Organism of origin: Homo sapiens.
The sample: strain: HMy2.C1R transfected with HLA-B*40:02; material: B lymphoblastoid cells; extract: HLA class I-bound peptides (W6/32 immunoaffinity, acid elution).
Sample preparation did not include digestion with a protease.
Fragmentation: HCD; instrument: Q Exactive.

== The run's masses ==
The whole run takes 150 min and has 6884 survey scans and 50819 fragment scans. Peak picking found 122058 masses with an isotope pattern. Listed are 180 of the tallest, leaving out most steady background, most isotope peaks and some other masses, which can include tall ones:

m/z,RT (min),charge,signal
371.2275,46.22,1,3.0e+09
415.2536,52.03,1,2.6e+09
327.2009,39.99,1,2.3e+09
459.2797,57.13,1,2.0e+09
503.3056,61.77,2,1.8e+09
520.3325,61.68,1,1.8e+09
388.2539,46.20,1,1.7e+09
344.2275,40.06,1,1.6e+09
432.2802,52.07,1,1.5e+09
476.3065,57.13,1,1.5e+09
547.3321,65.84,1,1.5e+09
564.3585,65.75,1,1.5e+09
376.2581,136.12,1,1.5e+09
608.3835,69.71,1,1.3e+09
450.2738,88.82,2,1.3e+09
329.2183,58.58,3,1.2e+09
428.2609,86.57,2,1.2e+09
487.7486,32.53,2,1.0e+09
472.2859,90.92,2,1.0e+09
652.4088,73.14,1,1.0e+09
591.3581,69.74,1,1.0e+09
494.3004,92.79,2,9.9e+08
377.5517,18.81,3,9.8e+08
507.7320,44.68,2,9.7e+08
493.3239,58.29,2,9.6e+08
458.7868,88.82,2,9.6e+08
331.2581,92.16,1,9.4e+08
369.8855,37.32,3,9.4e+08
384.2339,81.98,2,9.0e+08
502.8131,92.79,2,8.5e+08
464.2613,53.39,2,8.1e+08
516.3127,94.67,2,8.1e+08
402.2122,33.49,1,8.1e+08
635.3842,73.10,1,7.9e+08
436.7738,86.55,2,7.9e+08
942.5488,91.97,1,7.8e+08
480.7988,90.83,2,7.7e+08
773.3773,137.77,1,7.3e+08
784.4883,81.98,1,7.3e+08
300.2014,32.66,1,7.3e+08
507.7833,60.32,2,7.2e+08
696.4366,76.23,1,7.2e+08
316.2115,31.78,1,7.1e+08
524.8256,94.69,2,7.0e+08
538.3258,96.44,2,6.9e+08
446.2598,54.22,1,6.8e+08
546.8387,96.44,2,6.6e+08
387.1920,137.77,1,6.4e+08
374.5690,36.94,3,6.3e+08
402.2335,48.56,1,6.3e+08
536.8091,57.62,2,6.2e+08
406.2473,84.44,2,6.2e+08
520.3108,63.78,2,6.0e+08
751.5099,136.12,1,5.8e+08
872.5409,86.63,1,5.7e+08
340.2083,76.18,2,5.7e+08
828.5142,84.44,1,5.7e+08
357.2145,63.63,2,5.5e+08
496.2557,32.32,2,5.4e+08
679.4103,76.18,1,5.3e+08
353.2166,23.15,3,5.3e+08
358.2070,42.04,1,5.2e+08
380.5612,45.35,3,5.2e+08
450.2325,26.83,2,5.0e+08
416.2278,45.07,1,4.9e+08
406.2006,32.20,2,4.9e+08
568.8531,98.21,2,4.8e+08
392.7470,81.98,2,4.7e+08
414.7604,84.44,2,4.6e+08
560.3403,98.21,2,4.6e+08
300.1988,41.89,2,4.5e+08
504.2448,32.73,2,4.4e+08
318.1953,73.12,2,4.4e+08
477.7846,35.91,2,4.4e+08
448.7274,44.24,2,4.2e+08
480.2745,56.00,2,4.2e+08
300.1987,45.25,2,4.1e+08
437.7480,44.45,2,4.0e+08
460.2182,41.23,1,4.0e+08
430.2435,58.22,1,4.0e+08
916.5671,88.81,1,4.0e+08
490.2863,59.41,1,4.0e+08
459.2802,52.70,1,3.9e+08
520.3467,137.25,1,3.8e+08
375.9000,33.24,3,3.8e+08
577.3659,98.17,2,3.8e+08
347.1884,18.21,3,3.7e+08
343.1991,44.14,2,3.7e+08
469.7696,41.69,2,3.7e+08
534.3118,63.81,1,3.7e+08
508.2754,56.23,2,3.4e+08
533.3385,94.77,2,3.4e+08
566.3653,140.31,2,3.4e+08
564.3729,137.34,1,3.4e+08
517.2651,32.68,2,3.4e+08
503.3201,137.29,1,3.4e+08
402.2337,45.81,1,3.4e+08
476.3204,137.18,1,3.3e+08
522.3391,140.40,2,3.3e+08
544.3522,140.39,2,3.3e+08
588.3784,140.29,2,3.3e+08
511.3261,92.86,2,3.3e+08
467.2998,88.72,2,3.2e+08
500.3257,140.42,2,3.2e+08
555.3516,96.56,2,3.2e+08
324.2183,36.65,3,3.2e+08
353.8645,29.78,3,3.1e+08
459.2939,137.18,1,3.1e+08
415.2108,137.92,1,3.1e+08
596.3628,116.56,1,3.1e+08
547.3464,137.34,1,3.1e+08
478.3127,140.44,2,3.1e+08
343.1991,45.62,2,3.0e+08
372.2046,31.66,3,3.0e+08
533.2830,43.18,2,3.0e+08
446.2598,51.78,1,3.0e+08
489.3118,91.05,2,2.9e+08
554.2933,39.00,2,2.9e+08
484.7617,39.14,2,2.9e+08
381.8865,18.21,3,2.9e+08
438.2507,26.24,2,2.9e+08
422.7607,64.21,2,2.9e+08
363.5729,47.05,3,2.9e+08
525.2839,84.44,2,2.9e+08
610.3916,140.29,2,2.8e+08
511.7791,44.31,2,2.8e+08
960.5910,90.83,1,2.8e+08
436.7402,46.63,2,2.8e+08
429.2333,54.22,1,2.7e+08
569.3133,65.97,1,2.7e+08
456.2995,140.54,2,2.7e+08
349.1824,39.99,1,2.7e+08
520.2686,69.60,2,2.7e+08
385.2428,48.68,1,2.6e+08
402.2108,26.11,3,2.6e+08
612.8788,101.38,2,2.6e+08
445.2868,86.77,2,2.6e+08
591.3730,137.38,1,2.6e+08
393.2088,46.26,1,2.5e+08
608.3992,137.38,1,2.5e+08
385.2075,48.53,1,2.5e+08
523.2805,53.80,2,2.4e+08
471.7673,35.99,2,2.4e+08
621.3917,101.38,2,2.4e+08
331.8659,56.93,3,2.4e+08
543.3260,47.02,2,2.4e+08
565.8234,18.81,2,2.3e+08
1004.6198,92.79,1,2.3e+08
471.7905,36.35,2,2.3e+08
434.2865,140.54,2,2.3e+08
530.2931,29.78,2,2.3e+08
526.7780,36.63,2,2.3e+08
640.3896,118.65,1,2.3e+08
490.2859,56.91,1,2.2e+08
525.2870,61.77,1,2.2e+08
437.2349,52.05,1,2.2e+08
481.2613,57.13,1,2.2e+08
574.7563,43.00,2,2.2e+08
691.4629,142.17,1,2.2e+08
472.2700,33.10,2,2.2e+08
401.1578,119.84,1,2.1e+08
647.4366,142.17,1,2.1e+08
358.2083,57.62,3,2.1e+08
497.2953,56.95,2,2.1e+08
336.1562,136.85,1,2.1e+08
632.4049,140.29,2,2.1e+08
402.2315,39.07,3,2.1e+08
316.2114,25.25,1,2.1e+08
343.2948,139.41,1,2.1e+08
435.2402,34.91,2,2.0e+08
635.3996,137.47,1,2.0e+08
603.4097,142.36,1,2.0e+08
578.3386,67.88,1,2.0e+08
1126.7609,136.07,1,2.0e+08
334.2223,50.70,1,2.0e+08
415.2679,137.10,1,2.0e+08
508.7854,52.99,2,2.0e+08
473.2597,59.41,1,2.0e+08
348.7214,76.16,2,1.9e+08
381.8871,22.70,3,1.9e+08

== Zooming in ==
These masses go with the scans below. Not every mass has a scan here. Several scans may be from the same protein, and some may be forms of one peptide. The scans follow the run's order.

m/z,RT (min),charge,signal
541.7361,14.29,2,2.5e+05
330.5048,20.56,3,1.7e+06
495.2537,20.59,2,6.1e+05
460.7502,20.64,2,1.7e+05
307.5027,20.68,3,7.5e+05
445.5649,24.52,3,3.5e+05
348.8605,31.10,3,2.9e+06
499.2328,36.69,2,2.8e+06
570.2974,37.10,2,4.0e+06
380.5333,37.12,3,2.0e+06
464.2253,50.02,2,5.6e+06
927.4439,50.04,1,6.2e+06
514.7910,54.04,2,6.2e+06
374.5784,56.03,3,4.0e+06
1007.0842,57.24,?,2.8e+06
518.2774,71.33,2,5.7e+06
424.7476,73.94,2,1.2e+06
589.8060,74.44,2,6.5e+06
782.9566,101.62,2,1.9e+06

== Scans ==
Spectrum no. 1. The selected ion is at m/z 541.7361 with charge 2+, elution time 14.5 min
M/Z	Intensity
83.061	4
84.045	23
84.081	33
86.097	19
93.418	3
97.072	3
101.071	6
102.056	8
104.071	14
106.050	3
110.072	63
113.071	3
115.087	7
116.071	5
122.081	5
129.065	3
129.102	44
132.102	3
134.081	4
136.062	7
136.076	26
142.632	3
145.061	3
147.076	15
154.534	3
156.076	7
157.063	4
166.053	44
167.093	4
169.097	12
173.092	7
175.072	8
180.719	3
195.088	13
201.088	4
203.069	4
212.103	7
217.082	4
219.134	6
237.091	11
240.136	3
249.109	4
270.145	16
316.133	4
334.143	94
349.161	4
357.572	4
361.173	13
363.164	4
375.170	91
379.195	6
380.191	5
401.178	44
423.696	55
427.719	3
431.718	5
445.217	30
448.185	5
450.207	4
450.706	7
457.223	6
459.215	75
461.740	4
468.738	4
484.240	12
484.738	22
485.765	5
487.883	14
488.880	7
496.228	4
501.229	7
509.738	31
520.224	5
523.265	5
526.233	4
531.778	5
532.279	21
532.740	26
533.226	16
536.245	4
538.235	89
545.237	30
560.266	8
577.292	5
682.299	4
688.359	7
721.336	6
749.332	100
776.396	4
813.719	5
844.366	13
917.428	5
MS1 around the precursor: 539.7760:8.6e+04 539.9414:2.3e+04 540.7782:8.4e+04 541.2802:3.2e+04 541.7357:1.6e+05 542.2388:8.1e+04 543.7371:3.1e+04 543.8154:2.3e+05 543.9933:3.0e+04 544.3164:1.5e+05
Annotated peaks: [(84.05, "immonium E-H2O"), (102.06, "immonium E"), (110.07, "immonium H"), (166.05, "y1"), (169.10, "int(PA)"), (173.09, "y2-CH4SO"), (212.10, "int(PN)"), (237.09, "y2"), (270.15, "y3-CH4SO"), (316.13, "y3-H2O"), (334.14, "y3"), (349.16, "int(HPN)"), (375.17, "b6++"), (380.19, "int(PNPA)"), (401.18, "b3"), (423.70, "b7++"), (448.19, "y4"), (450.21, "b8-H2O++"), (450.71, "b8-NH3++"), (459.22, "b8++"), (509.74, "p-CH4SO++"), (520.22, "b4-H2O"), (533.23, "p-NH3++"), (538.24, "b4"), (545.24, "y5"), (682.30, "y6"), (721.34, "a6"), (749.33, "b6"), (917.43, "b8")]
Peptide candidates:
  REDHPNPAM(+15.99), 99%

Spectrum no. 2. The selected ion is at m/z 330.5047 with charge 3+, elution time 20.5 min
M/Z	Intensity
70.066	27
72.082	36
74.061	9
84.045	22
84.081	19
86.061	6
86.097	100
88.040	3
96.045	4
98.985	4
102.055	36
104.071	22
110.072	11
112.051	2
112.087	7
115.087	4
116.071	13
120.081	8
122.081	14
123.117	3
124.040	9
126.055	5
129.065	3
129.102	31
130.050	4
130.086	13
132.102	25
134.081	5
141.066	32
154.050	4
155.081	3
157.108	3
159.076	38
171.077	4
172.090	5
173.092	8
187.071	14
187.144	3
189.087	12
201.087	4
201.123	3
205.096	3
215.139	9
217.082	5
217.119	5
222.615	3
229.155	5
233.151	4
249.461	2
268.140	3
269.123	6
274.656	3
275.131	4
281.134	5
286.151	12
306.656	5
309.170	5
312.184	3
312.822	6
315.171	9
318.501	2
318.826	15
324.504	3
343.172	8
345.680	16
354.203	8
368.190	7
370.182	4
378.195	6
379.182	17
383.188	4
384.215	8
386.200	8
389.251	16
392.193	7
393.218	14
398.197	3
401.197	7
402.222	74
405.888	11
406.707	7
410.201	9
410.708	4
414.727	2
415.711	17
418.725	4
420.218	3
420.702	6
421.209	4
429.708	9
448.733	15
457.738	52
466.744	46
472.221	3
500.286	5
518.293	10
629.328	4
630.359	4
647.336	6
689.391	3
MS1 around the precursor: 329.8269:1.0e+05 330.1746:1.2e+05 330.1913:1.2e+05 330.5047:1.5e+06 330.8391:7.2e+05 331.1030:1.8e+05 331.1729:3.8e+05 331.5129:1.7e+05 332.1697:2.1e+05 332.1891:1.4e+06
Annotated peaks: [(74.06, "immonium T"), (84.05, "immonium E-H2O"), (86.10, "immonium L/I"), (102.06, "immonium E"), (112.09, "immonium R-NH3"), (132.10, "y1"), (159.08, "a2"), (172.09, "b3++"), (187.07, "b2"), (215.14, "y2-H2O"), (233.15, "y2"), (268.14, "int(ER-H2O)"), (286.15, "int(ER)"), (324.50, "p-H2O+++"), (343.17, "b3"), (370.18, "b6-H2O++"), (379.18, "b6++"), (389.25, "y3"), (393.22, "y6-H2O++"), (402.22, "y6++"), (420.70, "b7-H2O++"), (429.71, "b7++"), (457.74, "y7-H2O++"), (466.74, "y7++"), (500.29, "y4-H2O"), (518.29, "y4"), (629.33, "y5-H2O"), (647.34, "y5")]
Peptide candidates:
  GEREERTL, 99%

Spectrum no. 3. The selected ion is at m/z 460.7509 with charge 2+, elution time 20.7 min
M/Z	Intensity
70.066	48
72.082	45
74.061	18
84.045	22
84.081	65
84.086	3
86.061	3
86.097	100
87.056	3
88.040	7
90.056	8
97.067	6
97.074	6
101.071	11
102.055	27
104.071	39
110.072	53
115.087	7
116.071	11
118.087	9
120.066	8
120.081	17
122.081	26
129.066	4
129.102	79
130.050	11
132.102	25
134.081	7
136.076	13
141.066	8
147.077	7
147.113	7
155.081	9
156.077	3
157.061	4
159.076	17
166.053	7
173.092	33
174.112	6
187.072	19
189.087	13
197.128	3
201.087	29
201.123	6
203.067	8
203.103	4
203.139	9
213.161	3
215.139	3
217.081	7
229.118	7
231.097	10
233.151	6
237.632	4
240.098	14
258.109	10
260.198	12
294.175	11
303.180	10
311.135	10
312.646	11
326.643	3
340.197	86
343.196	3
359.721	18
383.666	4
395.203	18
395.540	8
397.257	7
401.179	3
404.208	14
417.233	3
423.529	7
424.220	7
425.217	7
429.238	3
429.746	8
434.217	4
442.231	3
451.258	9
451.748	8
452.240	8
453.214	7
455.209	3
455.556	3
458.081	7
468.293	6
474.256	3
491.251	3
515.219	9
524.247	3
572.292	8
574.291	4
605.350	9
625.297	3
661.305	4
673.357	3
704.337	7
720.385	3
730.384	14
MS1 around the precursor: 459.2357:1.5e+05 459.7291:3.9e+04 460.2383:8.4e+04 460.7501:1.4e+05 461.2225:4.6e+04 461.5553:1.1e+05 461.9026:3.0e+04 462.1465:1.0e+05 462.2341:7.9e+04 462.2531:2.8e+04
Annotated peaks: [(84.08, "immonium K-NH3"), (86.10, "immonium L/I"), (88.04, "immonium D"), (110.07, "immonium H"), (132.10, "y1"), (203.07, "b2"), (260.20, "y2"), (303.18, "y5++"), (359.72, "y6++"), (395.20, "b7++"), (397.26, "y3"), (417.23, "y7++"), (425.22, "a4"), (451.75, "p-H2O++"), (452.24, "p-NH3++"), (453.21, "b4"), (468.29, "y4"), (474.26, "int(HAHK)"), (524.25, "b5"), (605.35, "y5"), (661.31, "b6")]
Peptide candidates:
  SDLHAHKL, 99%

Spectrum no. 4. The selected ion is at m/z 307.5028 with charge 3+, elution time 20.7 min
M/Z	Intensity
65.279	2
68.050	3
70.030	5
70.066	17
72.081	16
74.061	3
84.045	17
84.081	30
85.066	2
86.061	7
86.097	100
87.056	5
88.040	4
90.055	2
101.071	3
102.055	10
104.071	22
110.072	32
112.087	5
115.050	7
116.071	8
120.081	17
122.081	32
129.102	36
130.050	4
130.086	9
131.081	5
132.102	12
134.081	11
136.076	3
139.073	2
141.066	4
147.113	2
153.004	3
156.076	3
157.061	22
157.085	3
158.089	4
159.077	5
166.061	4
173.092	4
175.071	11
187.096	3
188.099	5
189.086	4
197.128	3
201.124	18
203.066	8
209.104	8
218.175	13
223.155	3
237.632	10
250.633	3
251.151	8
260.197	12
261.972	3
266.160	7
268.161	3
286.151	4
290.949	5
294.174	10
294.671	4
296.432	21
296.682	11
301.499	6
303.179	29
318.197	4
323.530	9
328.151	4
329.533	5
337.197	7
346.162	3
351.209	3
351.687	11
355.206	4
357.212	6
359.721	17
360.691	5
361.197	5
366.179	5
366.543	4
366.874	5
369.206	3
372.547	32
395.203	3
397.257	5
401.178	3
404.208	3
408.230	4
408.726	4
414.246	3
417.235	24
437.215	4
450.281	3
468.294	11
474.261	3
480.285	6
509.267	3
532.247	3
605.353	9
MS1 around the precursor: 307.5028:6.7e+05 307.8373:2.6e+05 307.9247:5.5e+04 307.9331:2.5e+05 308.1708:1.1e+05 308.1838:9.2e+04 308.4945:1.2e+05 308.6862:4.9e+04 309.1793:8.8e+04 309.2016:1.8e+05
Same neutral mass as scan 3, at another charge and at about the same time. The peaks in common include scan 3's y1, y2, y3, y4, y5, y5++, y6++ and y7++.
Annotated peaks: [(84.08, "immonium K-NH3"), (86.10, "immonium L/I"), (88.04, "immonium D"), (110.07, "immonium H"), (132.10, "y1"), (175.07, "a2"), (203.07, "b2"), (260.20, "y2"), (301.50, "p-H2O+++"), (303.18, "y5++"), (337.20, "int(AHK)"), (346.16, "int(HAH)"), (351.21, "y6-NH3++"), (359.72, "y6++"), (366.18, "int(DLH)"), (395.20, "b7++"), (397.26, "y3"), (408.23, "y7-H2O++"), (408.73, "y7-NH3++"), (417.24, "y7++"), (437.22, "int(DLHA)"), (450.28, "y4-H2O"), (468.29, "y4"), (474.26, "int(HAHK)"), (605.35, "y5")]
Peptide candidates:
  SDLHAHKL, 99%

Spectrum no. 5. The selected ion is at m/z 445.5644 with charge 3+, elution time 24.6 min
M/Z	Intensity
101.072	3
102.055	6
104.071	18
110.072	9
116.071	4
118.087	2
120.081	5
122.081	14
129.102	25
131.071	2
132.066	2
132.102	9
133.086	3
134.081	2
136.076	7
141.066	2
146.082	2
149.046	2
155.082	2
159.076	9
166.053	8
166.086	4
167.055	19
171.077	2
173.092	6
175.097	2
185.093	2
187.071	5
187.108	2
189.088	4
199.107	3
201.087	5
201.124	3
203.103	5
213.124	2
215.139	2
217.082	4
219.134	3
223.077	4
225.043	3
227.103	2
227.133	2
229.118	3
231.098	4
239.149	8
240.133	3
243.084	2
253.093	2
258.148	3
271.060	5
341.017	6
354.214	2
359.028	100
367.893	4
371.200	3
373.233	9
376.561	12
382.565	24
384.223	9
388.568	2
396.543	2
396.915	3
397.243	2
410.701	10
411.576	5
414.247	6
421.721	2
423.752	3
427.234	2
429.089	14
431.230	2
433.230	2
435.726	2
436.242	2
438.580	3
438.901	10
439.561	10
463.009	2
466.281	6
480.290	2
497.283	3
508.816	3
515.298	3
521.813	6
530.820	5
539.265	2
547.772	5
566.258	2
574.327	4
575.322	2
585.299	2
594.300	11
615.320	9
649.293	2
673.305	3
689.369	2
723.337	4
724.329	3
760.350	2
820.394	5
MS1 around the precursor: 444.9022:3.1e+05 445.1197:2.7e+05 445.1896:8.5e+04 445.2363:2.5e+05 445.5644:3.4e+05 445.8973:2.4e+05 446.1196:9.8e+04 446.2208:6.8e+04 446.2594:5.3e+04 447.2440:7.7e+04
Annotated peaks: [(102.06, "immonium E"), (120.08, "immonium F"), (166.09, "y1"), (258.15, "b4++"), (371.20, "b6++"), (410.70, "y8++"), (414.25, "b3"), (439.56, "p-H2O+++"), (497.28, "b4-H2O"), (515.30, "b4"), (585.30, "b11++"), (594.30, "y6"), (723.34, "y7"), (820.39, "y8")]
Peptide candidates:
  REKTPESGRGAF, 90%

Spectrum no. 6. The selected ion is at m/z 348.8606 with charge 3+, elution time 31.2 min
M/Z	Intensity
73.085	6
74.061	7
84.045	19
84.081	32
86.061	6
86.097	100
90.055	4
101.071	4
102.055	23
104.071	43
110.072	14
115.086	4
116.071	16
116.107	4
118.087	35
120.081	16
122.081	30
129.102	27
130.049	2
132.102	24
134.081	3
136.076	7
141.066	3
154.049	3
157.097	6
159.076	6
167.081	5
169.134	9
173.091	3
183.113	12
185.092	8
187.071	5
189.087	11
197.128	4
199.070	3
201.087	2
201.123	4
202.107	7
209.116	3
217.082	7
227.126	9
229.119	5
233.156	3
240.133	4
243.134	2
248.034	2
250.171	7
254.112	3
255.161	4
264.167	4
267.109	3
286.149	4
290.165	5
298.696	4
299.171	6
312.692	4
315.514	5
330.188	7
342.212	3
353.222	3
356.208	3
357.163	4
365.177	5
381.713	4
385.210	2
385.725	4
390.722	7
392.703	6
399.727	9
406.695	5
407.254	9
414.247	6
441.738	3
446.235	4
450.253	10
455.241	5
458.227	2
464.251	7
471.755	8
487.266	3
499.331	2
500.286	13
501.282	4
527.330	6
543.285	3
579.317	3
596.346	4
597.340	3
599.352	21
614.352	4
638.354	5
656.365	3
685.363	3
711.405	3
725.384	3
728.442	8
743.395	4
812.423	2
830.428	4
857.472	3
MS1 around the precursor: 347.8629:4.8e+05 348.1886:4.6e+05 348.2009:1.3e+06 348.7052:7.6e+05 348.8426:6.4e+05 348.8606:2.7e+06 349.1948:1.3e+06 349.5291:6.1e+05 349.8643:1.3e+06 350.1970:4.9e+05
Annotated peaks: [(84.05, "immonium E-H2O"), (84.08, "immonium K-NH3"), (86.10, "immonium L/I"), (102.06, "immonium E"), (118.09, "y1"), (229.12, "y2-H2O"), (255.16, "b4-H2O++"), (264.17, "b4++"), (286.15, "b2"), (312.69, "b5++"), (356.21, "b6++"), (385.21, "int(LPSS)"), (390.72, "b7-H2O++"), (399.73, "b7++"), (414.25, "b3"), (455.24, "b8-H2O++"), (464.25, "b8++"), (499.33, "a4"), (527.33, "b4"), (711.41, "b6")]
Peptide candidates:
  REKLPSSEV, 99%

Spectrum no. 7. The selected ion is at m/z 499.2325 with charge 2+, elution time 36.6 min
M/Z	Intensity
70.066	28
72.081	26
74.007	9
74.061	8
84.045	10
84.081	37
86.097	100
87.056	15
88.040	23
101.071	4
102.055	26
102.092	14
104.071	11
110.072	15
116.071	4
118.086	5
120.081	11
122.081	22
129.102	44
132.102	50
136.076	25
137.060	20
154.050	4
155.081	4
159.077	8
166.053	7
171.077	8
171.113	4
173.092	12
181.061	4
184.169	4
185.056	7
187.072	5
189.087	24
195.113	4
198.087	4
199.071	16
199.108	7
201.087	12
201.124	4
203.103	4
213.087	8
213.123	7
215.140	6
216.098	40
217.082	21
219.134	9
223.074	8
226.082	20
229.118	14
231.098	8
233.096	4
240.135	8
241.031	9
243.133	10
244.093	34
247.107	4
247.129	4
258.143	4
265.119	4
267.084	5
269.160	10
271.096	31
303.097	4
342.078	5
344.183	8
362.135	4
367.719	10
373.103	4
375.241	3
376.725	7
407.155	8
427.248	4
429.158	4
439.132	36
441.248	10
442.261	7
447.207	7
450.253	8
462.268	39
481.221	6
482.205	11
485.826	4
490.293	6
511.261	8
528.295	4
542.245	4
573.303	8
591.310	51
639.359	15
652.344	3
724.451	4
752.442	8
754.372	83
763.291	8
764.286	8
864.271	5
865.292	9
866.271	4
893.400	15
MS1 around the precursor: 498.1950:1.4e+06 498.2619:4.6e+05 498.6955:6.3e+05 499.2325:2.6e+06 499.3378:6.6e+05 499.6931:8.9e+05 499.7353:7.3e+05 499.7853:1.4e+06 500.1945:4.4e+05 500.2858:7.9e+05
Annotated peaks: [(84.05, "immonium E-H2O"), (86.10, "immonium L/I"), (87.06, "a1"), (102.06, "immonium E"), (132.10, "y1"), (136.08, "immonium Y"), (201.12, "y2-H2O"), (216.10, "a2"), (219.13, "y2"), (226.08, "b2-H2O"), (244.09, "b2"), (407.16, "b3"), (462.27, "y4"), (573.30, "y5-H2O"), (591.31, "y5"), (754.37, "y6")]
Peptide candidates:
  NEYESRSL, 99%

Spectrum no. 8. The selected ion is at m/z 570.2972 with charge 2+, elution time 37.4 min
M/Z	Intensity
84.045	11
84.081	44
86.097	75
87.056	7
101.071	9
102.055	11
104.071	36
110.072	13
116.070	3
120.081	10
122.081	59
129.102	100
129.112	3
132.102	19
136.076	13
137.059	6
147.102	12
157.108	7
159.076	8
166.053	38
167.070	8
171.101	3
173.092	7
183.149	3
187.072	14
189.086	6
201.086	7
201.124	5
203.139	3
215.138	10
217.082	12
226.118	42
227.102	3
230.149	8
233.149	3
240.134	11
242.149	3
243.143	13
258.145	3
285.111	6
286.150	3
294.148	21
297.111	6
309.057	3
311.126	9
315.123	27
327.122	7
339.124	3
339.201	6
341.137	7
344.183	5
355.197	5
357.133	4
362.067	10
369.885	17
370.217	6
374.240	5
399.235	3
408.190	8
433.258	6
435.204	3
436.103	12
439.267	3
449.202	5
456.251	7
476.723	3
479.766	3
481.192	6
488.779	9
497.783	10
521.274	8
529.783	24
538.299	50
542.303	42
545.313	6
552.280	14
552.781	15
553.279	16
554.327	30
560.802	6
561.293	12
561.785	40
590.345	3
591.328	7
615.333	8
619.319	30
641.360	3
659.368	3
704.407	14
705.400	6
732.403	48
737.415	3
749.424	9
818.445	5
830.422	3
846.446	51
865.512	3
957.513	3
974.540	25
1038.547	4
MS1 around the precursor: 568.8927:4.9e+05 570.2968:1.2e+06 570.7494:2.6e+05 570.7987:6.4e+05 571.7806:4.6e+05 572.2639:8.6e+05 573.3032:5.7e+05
Annotated peaks: [(84.05, "immonium E-H2O"), (84.08, "immonium K-NH3"), (86.10, "immonium L/I"), (87.06, "immonium N"), (102.06, "immonium E"), (129.11, "a1"), (136.08, "immonium Y"), (166.05, "y1"), (230.15, "y2-CH4SO"), (286.15, "b2"), (294.15, "y2"), (399.24, "b3"), (408.19, "y3"), (456.25, "b4"), (521.27, "y4"), (538.30, "p-CH4SO++"), (561.29, "p-H2O++"), (561.79, "p-NH3++"), (591.33, "a5"), (619.32, "b5"), (704.41, "a6"), (732.40, "b6"), (818.45, "a7"), (846.45, "b7"), (957.51, "b8-NH3"), (974.54, "b8")]
Peptide candidates:
  RELGYLNKM(+15.99), 99%

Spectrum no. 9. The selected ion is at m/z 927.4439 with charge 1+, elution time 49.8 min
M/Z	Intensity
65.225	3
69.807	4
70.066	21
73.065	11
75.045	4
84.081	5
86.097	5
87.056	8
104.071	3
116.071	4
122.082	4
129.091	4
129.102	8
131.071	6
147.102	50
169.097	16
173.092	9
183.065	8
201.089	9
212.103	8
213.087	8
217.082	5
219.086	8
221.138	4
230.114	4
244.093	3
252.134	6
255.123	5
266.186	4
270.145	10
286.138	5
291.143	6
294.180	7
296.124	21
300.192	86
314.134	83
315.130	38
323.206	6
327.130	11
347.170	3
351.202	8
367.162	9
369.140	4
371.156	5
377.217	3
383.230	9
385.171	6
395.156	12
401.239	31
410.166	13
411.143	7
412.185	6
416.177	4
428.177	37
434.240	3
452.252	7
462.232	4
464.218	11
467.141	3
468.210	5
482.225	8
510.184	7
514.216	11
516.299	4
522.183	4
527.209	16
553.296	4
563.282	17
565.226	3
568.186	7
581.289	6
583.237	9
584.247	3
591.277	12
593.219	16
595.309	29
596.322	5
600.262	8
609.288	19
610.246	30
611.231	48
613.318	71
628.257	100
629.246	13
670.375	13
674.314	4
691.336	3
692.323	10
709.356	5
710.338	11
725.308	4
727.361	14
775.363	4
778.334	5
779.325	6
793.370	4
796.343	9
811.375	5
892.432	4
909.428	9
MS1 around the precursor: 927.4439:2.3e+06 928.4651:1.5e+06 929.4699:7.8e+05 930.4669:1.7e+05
Annotated peaks: [(70.07, "immonium P"), (86.10, "immonium L/I"), (87.06, "immonium N"), (169.10, "int(PA)"), (173.09, "a2"), (201.09, "b2"), (212.10, "int(NP)"), (213.09, "int(PD)"), (217.08, "int(DT)"), (244.09, "int(EN)"), (252.13, "int(TPA-H2O)"), (270.15, "int(TPA)"), (296.12, "int(PDT-H2O)"), (300.19, "y3"), (314.13, "int(PDT)"), (315.13, "b3"), (327.13, "int(NPD)"), (383.23, "y4-H2O"), (385.17, "int(DTPA)"), (395.16, "b4-NH3"), (401.24, "y4"), (412.19, "b4"), (428.18, "int(NPDT)"), (482.23, "int(PDTPA)"), (510.18, "b5-NH3"), (527.21, "b5"), (595.31, "y6-H2O"), (600.26, "a6"), (610.25, "b6-H2O"), (611.23, "b6-NH3"), (613.32, "y6"), (628.26, "b6"), (709.36, "y7-H2O"), (710.34, "y7-NH3"), (725.31, "b7"), (727.36, "y7"), (778.33, "b8-H2O"), (779.33, "b8-NH3"), (796.34, "b8"), (909.43, "p-H2O")]
Peptide candidates:
  AENPDTPAL, 99%

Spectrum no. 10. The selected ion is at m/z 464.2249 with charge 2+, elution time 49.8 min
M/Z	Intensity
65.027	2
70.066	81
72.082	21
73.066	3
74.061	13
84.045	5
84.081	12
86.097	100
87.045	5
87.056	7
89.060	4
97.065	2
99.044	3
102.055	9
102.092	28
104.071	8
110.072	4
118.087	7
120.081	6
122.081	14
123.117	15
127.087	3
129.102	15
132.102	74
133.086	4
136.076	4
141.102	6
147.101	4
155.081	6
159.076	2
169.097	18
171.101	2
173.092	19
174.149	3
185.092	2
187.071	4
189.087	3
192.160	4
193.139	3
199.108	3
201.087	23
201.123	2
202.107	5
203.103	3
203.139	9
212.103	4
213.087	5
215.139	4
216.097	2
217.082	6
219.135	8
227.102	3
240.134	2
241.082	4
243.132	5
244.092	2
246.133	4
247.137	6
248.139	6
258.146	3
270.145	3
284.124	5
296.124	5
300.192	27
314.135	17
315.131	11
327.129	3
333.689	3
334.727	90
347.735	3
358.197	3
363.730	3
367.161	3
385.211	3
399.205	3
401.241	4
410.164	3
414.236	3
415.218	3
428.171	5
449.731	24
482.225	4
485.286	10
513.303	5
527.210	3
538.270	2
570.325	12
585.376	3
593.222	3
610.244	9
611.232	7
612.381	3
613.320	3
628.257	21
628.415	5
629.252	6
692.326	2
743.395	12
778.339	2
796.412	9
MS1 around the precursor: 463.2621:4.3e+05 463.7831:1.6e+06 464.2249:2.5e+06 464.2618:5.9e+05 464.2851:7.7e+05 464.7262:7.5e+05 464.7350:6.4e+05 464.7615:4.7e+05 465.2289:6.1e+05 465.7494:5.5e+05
Same neutral mass as scan 9, at another charge and at about the same time. Shared peaks include scan 9's b2, b3, b5, b6, y3, y4 and y6.
Annotated peaks: [(70.07, "immonium P"), (74.06, "immonium T"), (84.05, "immonium E-H2O"), (86.10, "immonium L/I"), (87.06, "immonium N"), (102.06, "immonium E"), (132.10, "y1"), (141.10, "int(PA-CO)"), (169.10, "int(PA)"), (173.09, "a2"), (185.09, "int(PD-CO)"), (189.09, "int(DT-CO)"), (199.11, "int(TP)"), (201.09, "b2"), (203.14, "y2"), (212.10, "int(NP)"), (213.09, "int(PD)"), (216.10, "int(EN-CO)"), (217.08, "int(DT)"), (244.09, "int(EN)"), (270.15, "int(TPA)"), (296.12, "int(PDT-H2O)"), (300.19, "y3"), (314.14, "int(PDT)"), (315.13, "b3"), (327.13, "int(NPD)"), (401.24, "y4"), (482.23, "int(PDTPA)"), (527.21, "b5"), (610.24, "b6-H2O"), (611.23, "b6-NH3"), (613.32, "y6"), (628.26, "b6"), (778.34, "b8-H2O")]
Peptide candidates:
  AENPDTPAL, 99%

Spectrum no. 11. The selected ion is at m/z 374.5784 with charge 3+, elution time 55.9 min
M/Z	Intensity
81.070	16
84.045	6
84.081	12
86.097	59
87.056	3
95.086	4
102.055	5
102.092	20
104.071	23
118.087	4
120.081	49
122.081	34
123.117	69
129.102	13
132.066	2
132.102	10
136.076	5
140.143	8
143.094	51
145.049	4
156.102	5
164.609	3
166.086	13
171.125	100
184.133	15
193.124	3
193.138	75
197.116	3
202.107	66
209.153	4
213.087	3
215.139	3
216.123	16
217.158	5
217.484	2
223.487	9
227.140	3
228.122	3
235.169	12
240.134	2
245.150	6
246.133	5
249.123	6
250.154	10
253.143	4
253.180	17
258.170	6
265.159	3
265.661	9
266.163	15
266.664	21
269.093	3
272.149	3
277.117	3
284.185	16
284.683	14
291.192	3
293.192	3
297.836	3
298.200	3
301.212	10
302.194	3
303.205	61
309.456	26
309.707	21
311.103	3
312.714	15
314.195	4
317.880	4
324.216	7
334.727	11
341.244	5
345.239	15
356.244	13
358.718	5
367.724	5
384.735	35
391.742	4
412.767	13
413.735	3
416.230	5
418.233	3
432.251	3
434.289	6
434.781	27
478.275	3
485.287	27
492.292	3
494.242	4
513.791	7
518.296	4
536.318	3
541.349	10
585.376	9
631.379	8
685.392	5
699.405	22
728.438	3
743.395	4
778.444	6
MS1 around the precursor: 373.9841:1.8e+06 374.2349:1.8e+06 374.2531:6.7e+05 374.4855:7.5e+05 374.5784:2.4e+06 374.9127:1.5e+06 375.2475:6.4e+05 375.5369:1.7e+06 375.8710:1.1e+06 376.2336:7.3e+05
Annotated peaks: nothing assigned
Peptide candidates: no reliable match

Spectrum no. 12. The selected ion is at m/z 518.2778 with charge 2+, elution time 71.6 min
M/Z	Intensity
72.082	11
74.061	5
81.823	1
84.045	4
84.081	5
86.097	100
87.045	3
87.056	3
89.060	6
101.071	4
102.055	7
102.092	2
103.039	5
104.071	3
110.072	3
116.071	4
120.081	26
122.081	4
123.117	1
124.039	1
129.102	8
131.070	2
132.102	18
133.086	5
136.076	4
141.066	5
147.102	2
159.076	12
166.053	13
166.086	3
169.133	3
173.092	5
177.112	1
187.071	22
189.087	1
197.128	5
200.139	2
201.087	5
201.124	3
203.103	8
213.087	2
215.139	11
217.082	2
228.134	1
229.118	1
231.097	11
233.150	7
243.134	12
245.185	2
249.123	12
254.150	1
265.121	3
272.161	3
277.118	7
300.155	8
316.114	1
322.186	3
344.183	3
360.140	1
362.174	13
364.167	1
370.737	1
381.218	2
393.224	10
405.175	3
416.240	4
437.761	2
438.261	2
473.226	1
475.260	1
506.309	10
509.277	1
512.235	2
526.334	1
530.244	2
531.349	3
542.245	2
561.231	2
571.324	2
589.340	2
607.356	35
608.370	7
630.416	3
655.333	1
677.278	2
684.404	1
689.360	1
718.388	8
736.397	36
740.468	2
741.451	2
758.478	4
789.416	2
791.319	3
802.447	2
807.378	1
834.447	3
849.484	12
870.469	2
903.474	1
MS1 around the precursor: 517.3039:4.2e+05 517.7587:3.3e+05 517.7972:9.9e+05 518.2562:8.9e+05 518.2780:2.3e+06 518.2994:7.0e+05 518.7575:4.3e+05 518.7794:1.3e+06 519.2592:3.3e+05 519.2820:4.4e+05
Annotated peaks: [(74.06, "immonium T"), (84.05, "immonium E-H2O"), (86.10, "immonium L/I"), (102.06, "immonium E"), (120.08, "immonium F"), (159.08, "a2"), (166.09, "y1"), (187.07, "b2"), (197.13, "int(TI-H2O)"), (203.10, "int(ET-CO)"), (213.09, "int(ET-H2O)"), (215.14, "int(TI)"), (231.10, "int(ET)"), (243.13, "int(EI)"), (272.16, "a3"), (300.16, "b3"), (322.19, "y2"), (344.18, "int(IET)"), (393.22, "y3"), (416.24, "y7-H2O++"), (473.23, "int(EIET)"), (506.31, "y4"), (509.28, "p-H2O++"), (512.24, "b5-H2O"), (530.24, "b5"), (589.34, "y5-H2O"), (607.36, "y5"), (718.39, "y6-H2O"), (736.40, "y6"), (849.48, "y7"), (870.47, "b8")]
Peptide candidates:
  GEIETIARF, 99%

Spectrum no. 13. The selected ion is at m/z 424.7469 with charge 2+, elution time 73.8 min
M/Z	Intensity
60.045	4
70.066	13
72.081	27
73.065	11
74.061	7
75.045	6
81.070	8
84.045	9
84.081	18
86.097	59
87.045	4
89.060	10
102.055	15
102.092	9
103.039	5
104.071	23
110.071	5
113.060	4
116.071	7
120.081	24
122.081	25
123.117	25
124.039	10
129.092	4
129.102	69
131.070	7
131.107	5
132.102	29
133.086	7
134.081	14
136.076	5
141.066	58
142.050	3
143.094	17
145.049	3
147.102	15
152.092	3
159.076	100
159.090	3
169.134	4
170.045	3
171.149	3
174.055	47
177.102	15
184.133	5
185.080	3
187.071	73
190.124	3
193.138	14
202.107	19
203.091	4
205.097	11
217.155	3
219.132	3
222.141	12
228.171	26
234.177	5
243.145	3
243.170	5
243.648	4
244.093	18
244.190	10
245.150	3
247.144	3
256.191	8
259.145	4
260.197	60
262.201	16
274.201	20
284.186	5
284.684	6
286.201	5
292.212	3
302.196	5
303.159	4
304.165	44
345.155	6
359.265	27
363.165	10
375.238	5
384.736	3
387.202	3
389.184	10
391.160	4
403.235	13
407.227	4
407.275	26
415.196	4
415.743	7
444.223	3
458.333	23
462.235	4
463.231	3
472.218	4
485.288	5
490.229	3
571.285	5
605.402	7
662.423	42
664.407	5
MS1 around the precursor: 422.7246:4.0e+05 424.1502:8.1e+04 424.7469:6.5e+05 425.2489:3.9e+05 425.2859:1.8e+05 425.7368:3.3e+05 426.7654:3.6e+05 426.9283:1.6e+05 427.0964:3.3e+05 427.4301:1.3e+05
Annotated peaks: [(72.08, "immonium V"), (84.05, "immonium E-H2O"), (84.08, "immonium K-NH3"), (86.10, "immonium L/I"), (102.06, "immonium E"), (120.08, "immonium F"), (132.10, "y1"), (159.08, "a2"), (187.07, "b2"), (243.17, "y2-NH3"), (244.09, "b3"), (260.20, "y2"), (304.17, "int(GFV)"), (359.27, "y3"), (363.17, "a4"), (391.16, "b4"), (403.24, "int(GFVV)"), (415.74, "p-H2O++"), (458.33, "y4"), (462.24, "a5"), (472.22, "b5-H2O"), (490.23, "b5"), (571.29, "b6-H2O"), (605.40, "y5"), (662.42, "y6")]
Peptide candidates:
  GEGFVVKL, 99%

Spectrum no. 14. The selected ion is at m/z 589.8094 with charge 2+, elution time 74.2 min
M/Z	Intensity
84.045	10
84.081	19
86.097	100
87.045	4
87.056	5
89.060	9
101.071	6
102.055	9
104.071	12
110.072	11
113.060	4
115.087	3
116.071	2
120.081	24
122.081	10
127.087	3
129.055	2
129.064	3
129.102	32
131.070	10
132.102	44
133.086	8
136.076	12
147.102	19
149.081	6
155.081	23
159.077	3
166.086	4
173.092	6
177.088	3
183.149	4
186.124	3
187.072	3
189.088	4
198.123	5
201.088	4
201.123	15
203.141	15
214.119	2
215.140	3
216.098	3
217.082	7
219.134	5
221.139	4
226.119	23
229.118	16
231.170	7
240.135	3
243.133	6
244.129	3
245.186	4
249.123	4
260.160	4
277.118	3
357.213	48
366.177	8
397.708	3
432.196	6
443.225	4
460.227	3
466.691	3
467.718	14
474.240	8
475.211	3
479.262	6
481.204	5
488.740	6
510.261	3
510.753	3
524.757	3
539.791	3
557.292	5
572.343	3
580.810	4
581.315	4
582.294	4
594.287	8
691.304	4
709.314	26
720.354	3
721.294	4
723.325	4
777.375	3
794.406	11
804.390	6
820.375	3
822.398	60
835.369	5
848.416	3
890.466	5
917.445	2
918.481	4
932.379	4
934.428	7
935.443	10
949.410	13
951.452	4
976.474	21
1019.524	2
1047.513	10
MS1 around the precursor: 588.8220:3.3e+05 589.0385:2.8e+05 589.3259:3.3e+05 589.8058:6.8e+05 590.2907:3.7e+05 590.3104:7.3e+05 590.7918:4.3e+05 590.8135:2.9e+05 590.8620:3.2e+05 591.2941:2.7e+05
Annotated peaks: [(84.05, "immonium E-H2O"), (86.10, "immonium L/I"), (101.07, "int(GA-CO)"), (102.06, "immonium E"), (110.07, "immonium H"), (127.09, "int(PG-CO)"), (129.06, "int(GA)"), (132.10, "y1"), (155.08, "int(PG)"), (201.12, "a2"), (203.14, "y2"), (226.12, "int(PGA)"), (229.12, "b2"), (260.16, "y3"), (357.21, "y4"), (366.18, "b3"), (460.23, "b8++"), (479.26, "b4"), (481.20, "int(HLDD)"), (488.74, "b9++"), (594.29, "b5"), (691.30, "b6-H2O"), (709.31, "b6"), (794.41, "a7"), (804.39, "b7-H2O"), (822.40, "b7"), (976.47, "b9"), (1047.51, "b10")]
Peptide candidates:
  VEHLDDLPGAL, 99%

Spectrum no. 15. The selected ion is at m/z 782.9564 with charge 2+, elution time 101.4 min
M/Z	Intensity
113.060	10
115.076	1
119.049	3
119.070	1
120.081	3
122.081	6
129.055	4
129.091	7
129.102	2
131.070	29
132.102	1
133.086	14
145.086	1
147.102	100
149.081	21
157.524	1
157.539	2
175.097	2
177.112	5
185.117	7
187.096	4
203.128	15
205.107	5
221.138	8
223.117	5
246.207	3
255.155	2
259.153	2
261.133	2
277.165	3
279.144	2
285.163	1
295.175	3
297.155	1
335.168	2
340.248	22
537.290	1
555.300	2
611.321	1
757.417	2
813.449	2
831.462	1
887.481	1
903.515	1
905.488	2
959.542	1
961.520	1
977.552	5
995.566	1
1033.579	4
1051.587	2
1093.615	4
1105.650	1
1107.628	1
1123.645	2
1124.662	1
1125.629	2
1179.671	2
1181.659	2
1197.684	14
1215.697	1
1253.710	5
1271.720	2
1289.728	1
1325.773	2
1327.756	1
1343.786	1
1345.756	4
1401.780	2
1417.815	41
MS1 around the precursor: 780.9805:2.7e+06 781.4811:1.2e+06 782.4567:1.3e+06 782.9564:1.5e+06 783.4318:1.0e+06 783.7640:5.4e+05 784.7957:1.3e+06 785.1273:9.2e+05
Annotated peaks: nothing assigned
Peptide candidates: no reliable match

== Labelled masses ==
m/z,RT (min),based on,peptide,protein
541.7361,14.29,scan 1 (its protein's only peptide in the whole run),REDHPNPAM(+15.99),PHYKPL (rests on one peptide)
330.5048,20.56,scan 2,GEREERTL,DENND2A
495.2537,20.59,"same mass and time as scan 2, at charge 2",GEREERTL,DENND2A
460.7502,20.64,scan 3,SDLHAHKL,"HBA of Bos taurus (or a close relative), a contaminant"
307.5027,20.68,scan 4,SDLHAHKL,"HBA of Bos taurus (or a close relative), a contaminant"
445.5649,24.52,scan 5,REKTPESGRGAF,FILIP1
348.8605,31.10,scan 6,REKLPSSEV,TIFA
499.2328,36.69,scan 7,NEYESRSL,OSBPL9
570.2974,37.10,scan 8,RELGYLNKM(+15.99),TIFA
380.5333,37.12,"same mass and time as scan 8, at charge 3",RELGYLNKM(+15.99),TIFA
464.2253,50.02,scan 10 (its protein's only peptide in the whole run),AENPDTPAL,CCDC88C (rests on one peptide)
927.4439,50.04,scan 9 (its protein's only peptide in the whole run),AENPDTPAL,CCDC88C (rests on one peptide)
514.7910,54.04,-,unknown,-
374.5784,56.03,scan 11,unknown,-
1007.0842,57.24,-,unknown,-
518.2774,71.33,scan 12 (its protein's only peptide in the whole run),GEIETIARF,APMAP (rests on one peptide)
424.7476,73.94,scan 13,GEGFVVKL,HNRNPF
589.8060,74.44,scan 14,VEHLDDLPGAL,"HBA of Bos taurus (or a close relative), a contaminant"
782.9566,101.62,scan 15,unknown,-

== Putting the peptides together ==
- Scans 3, 4 and 14: 2 peptides of Hemoglobin subunit alpha (HBA, P01966, Bos taurus), a common contaminant. These scans cover residues 71-81 and 85-92 of its 142 residues.
- Scans 6 and 8: 2 peptides of TRAF-interacting protein with FHA domain-containing protein A (TIFA, Q96CG3). These scans cover residues 38-46 and 101-109 of its 184 residues.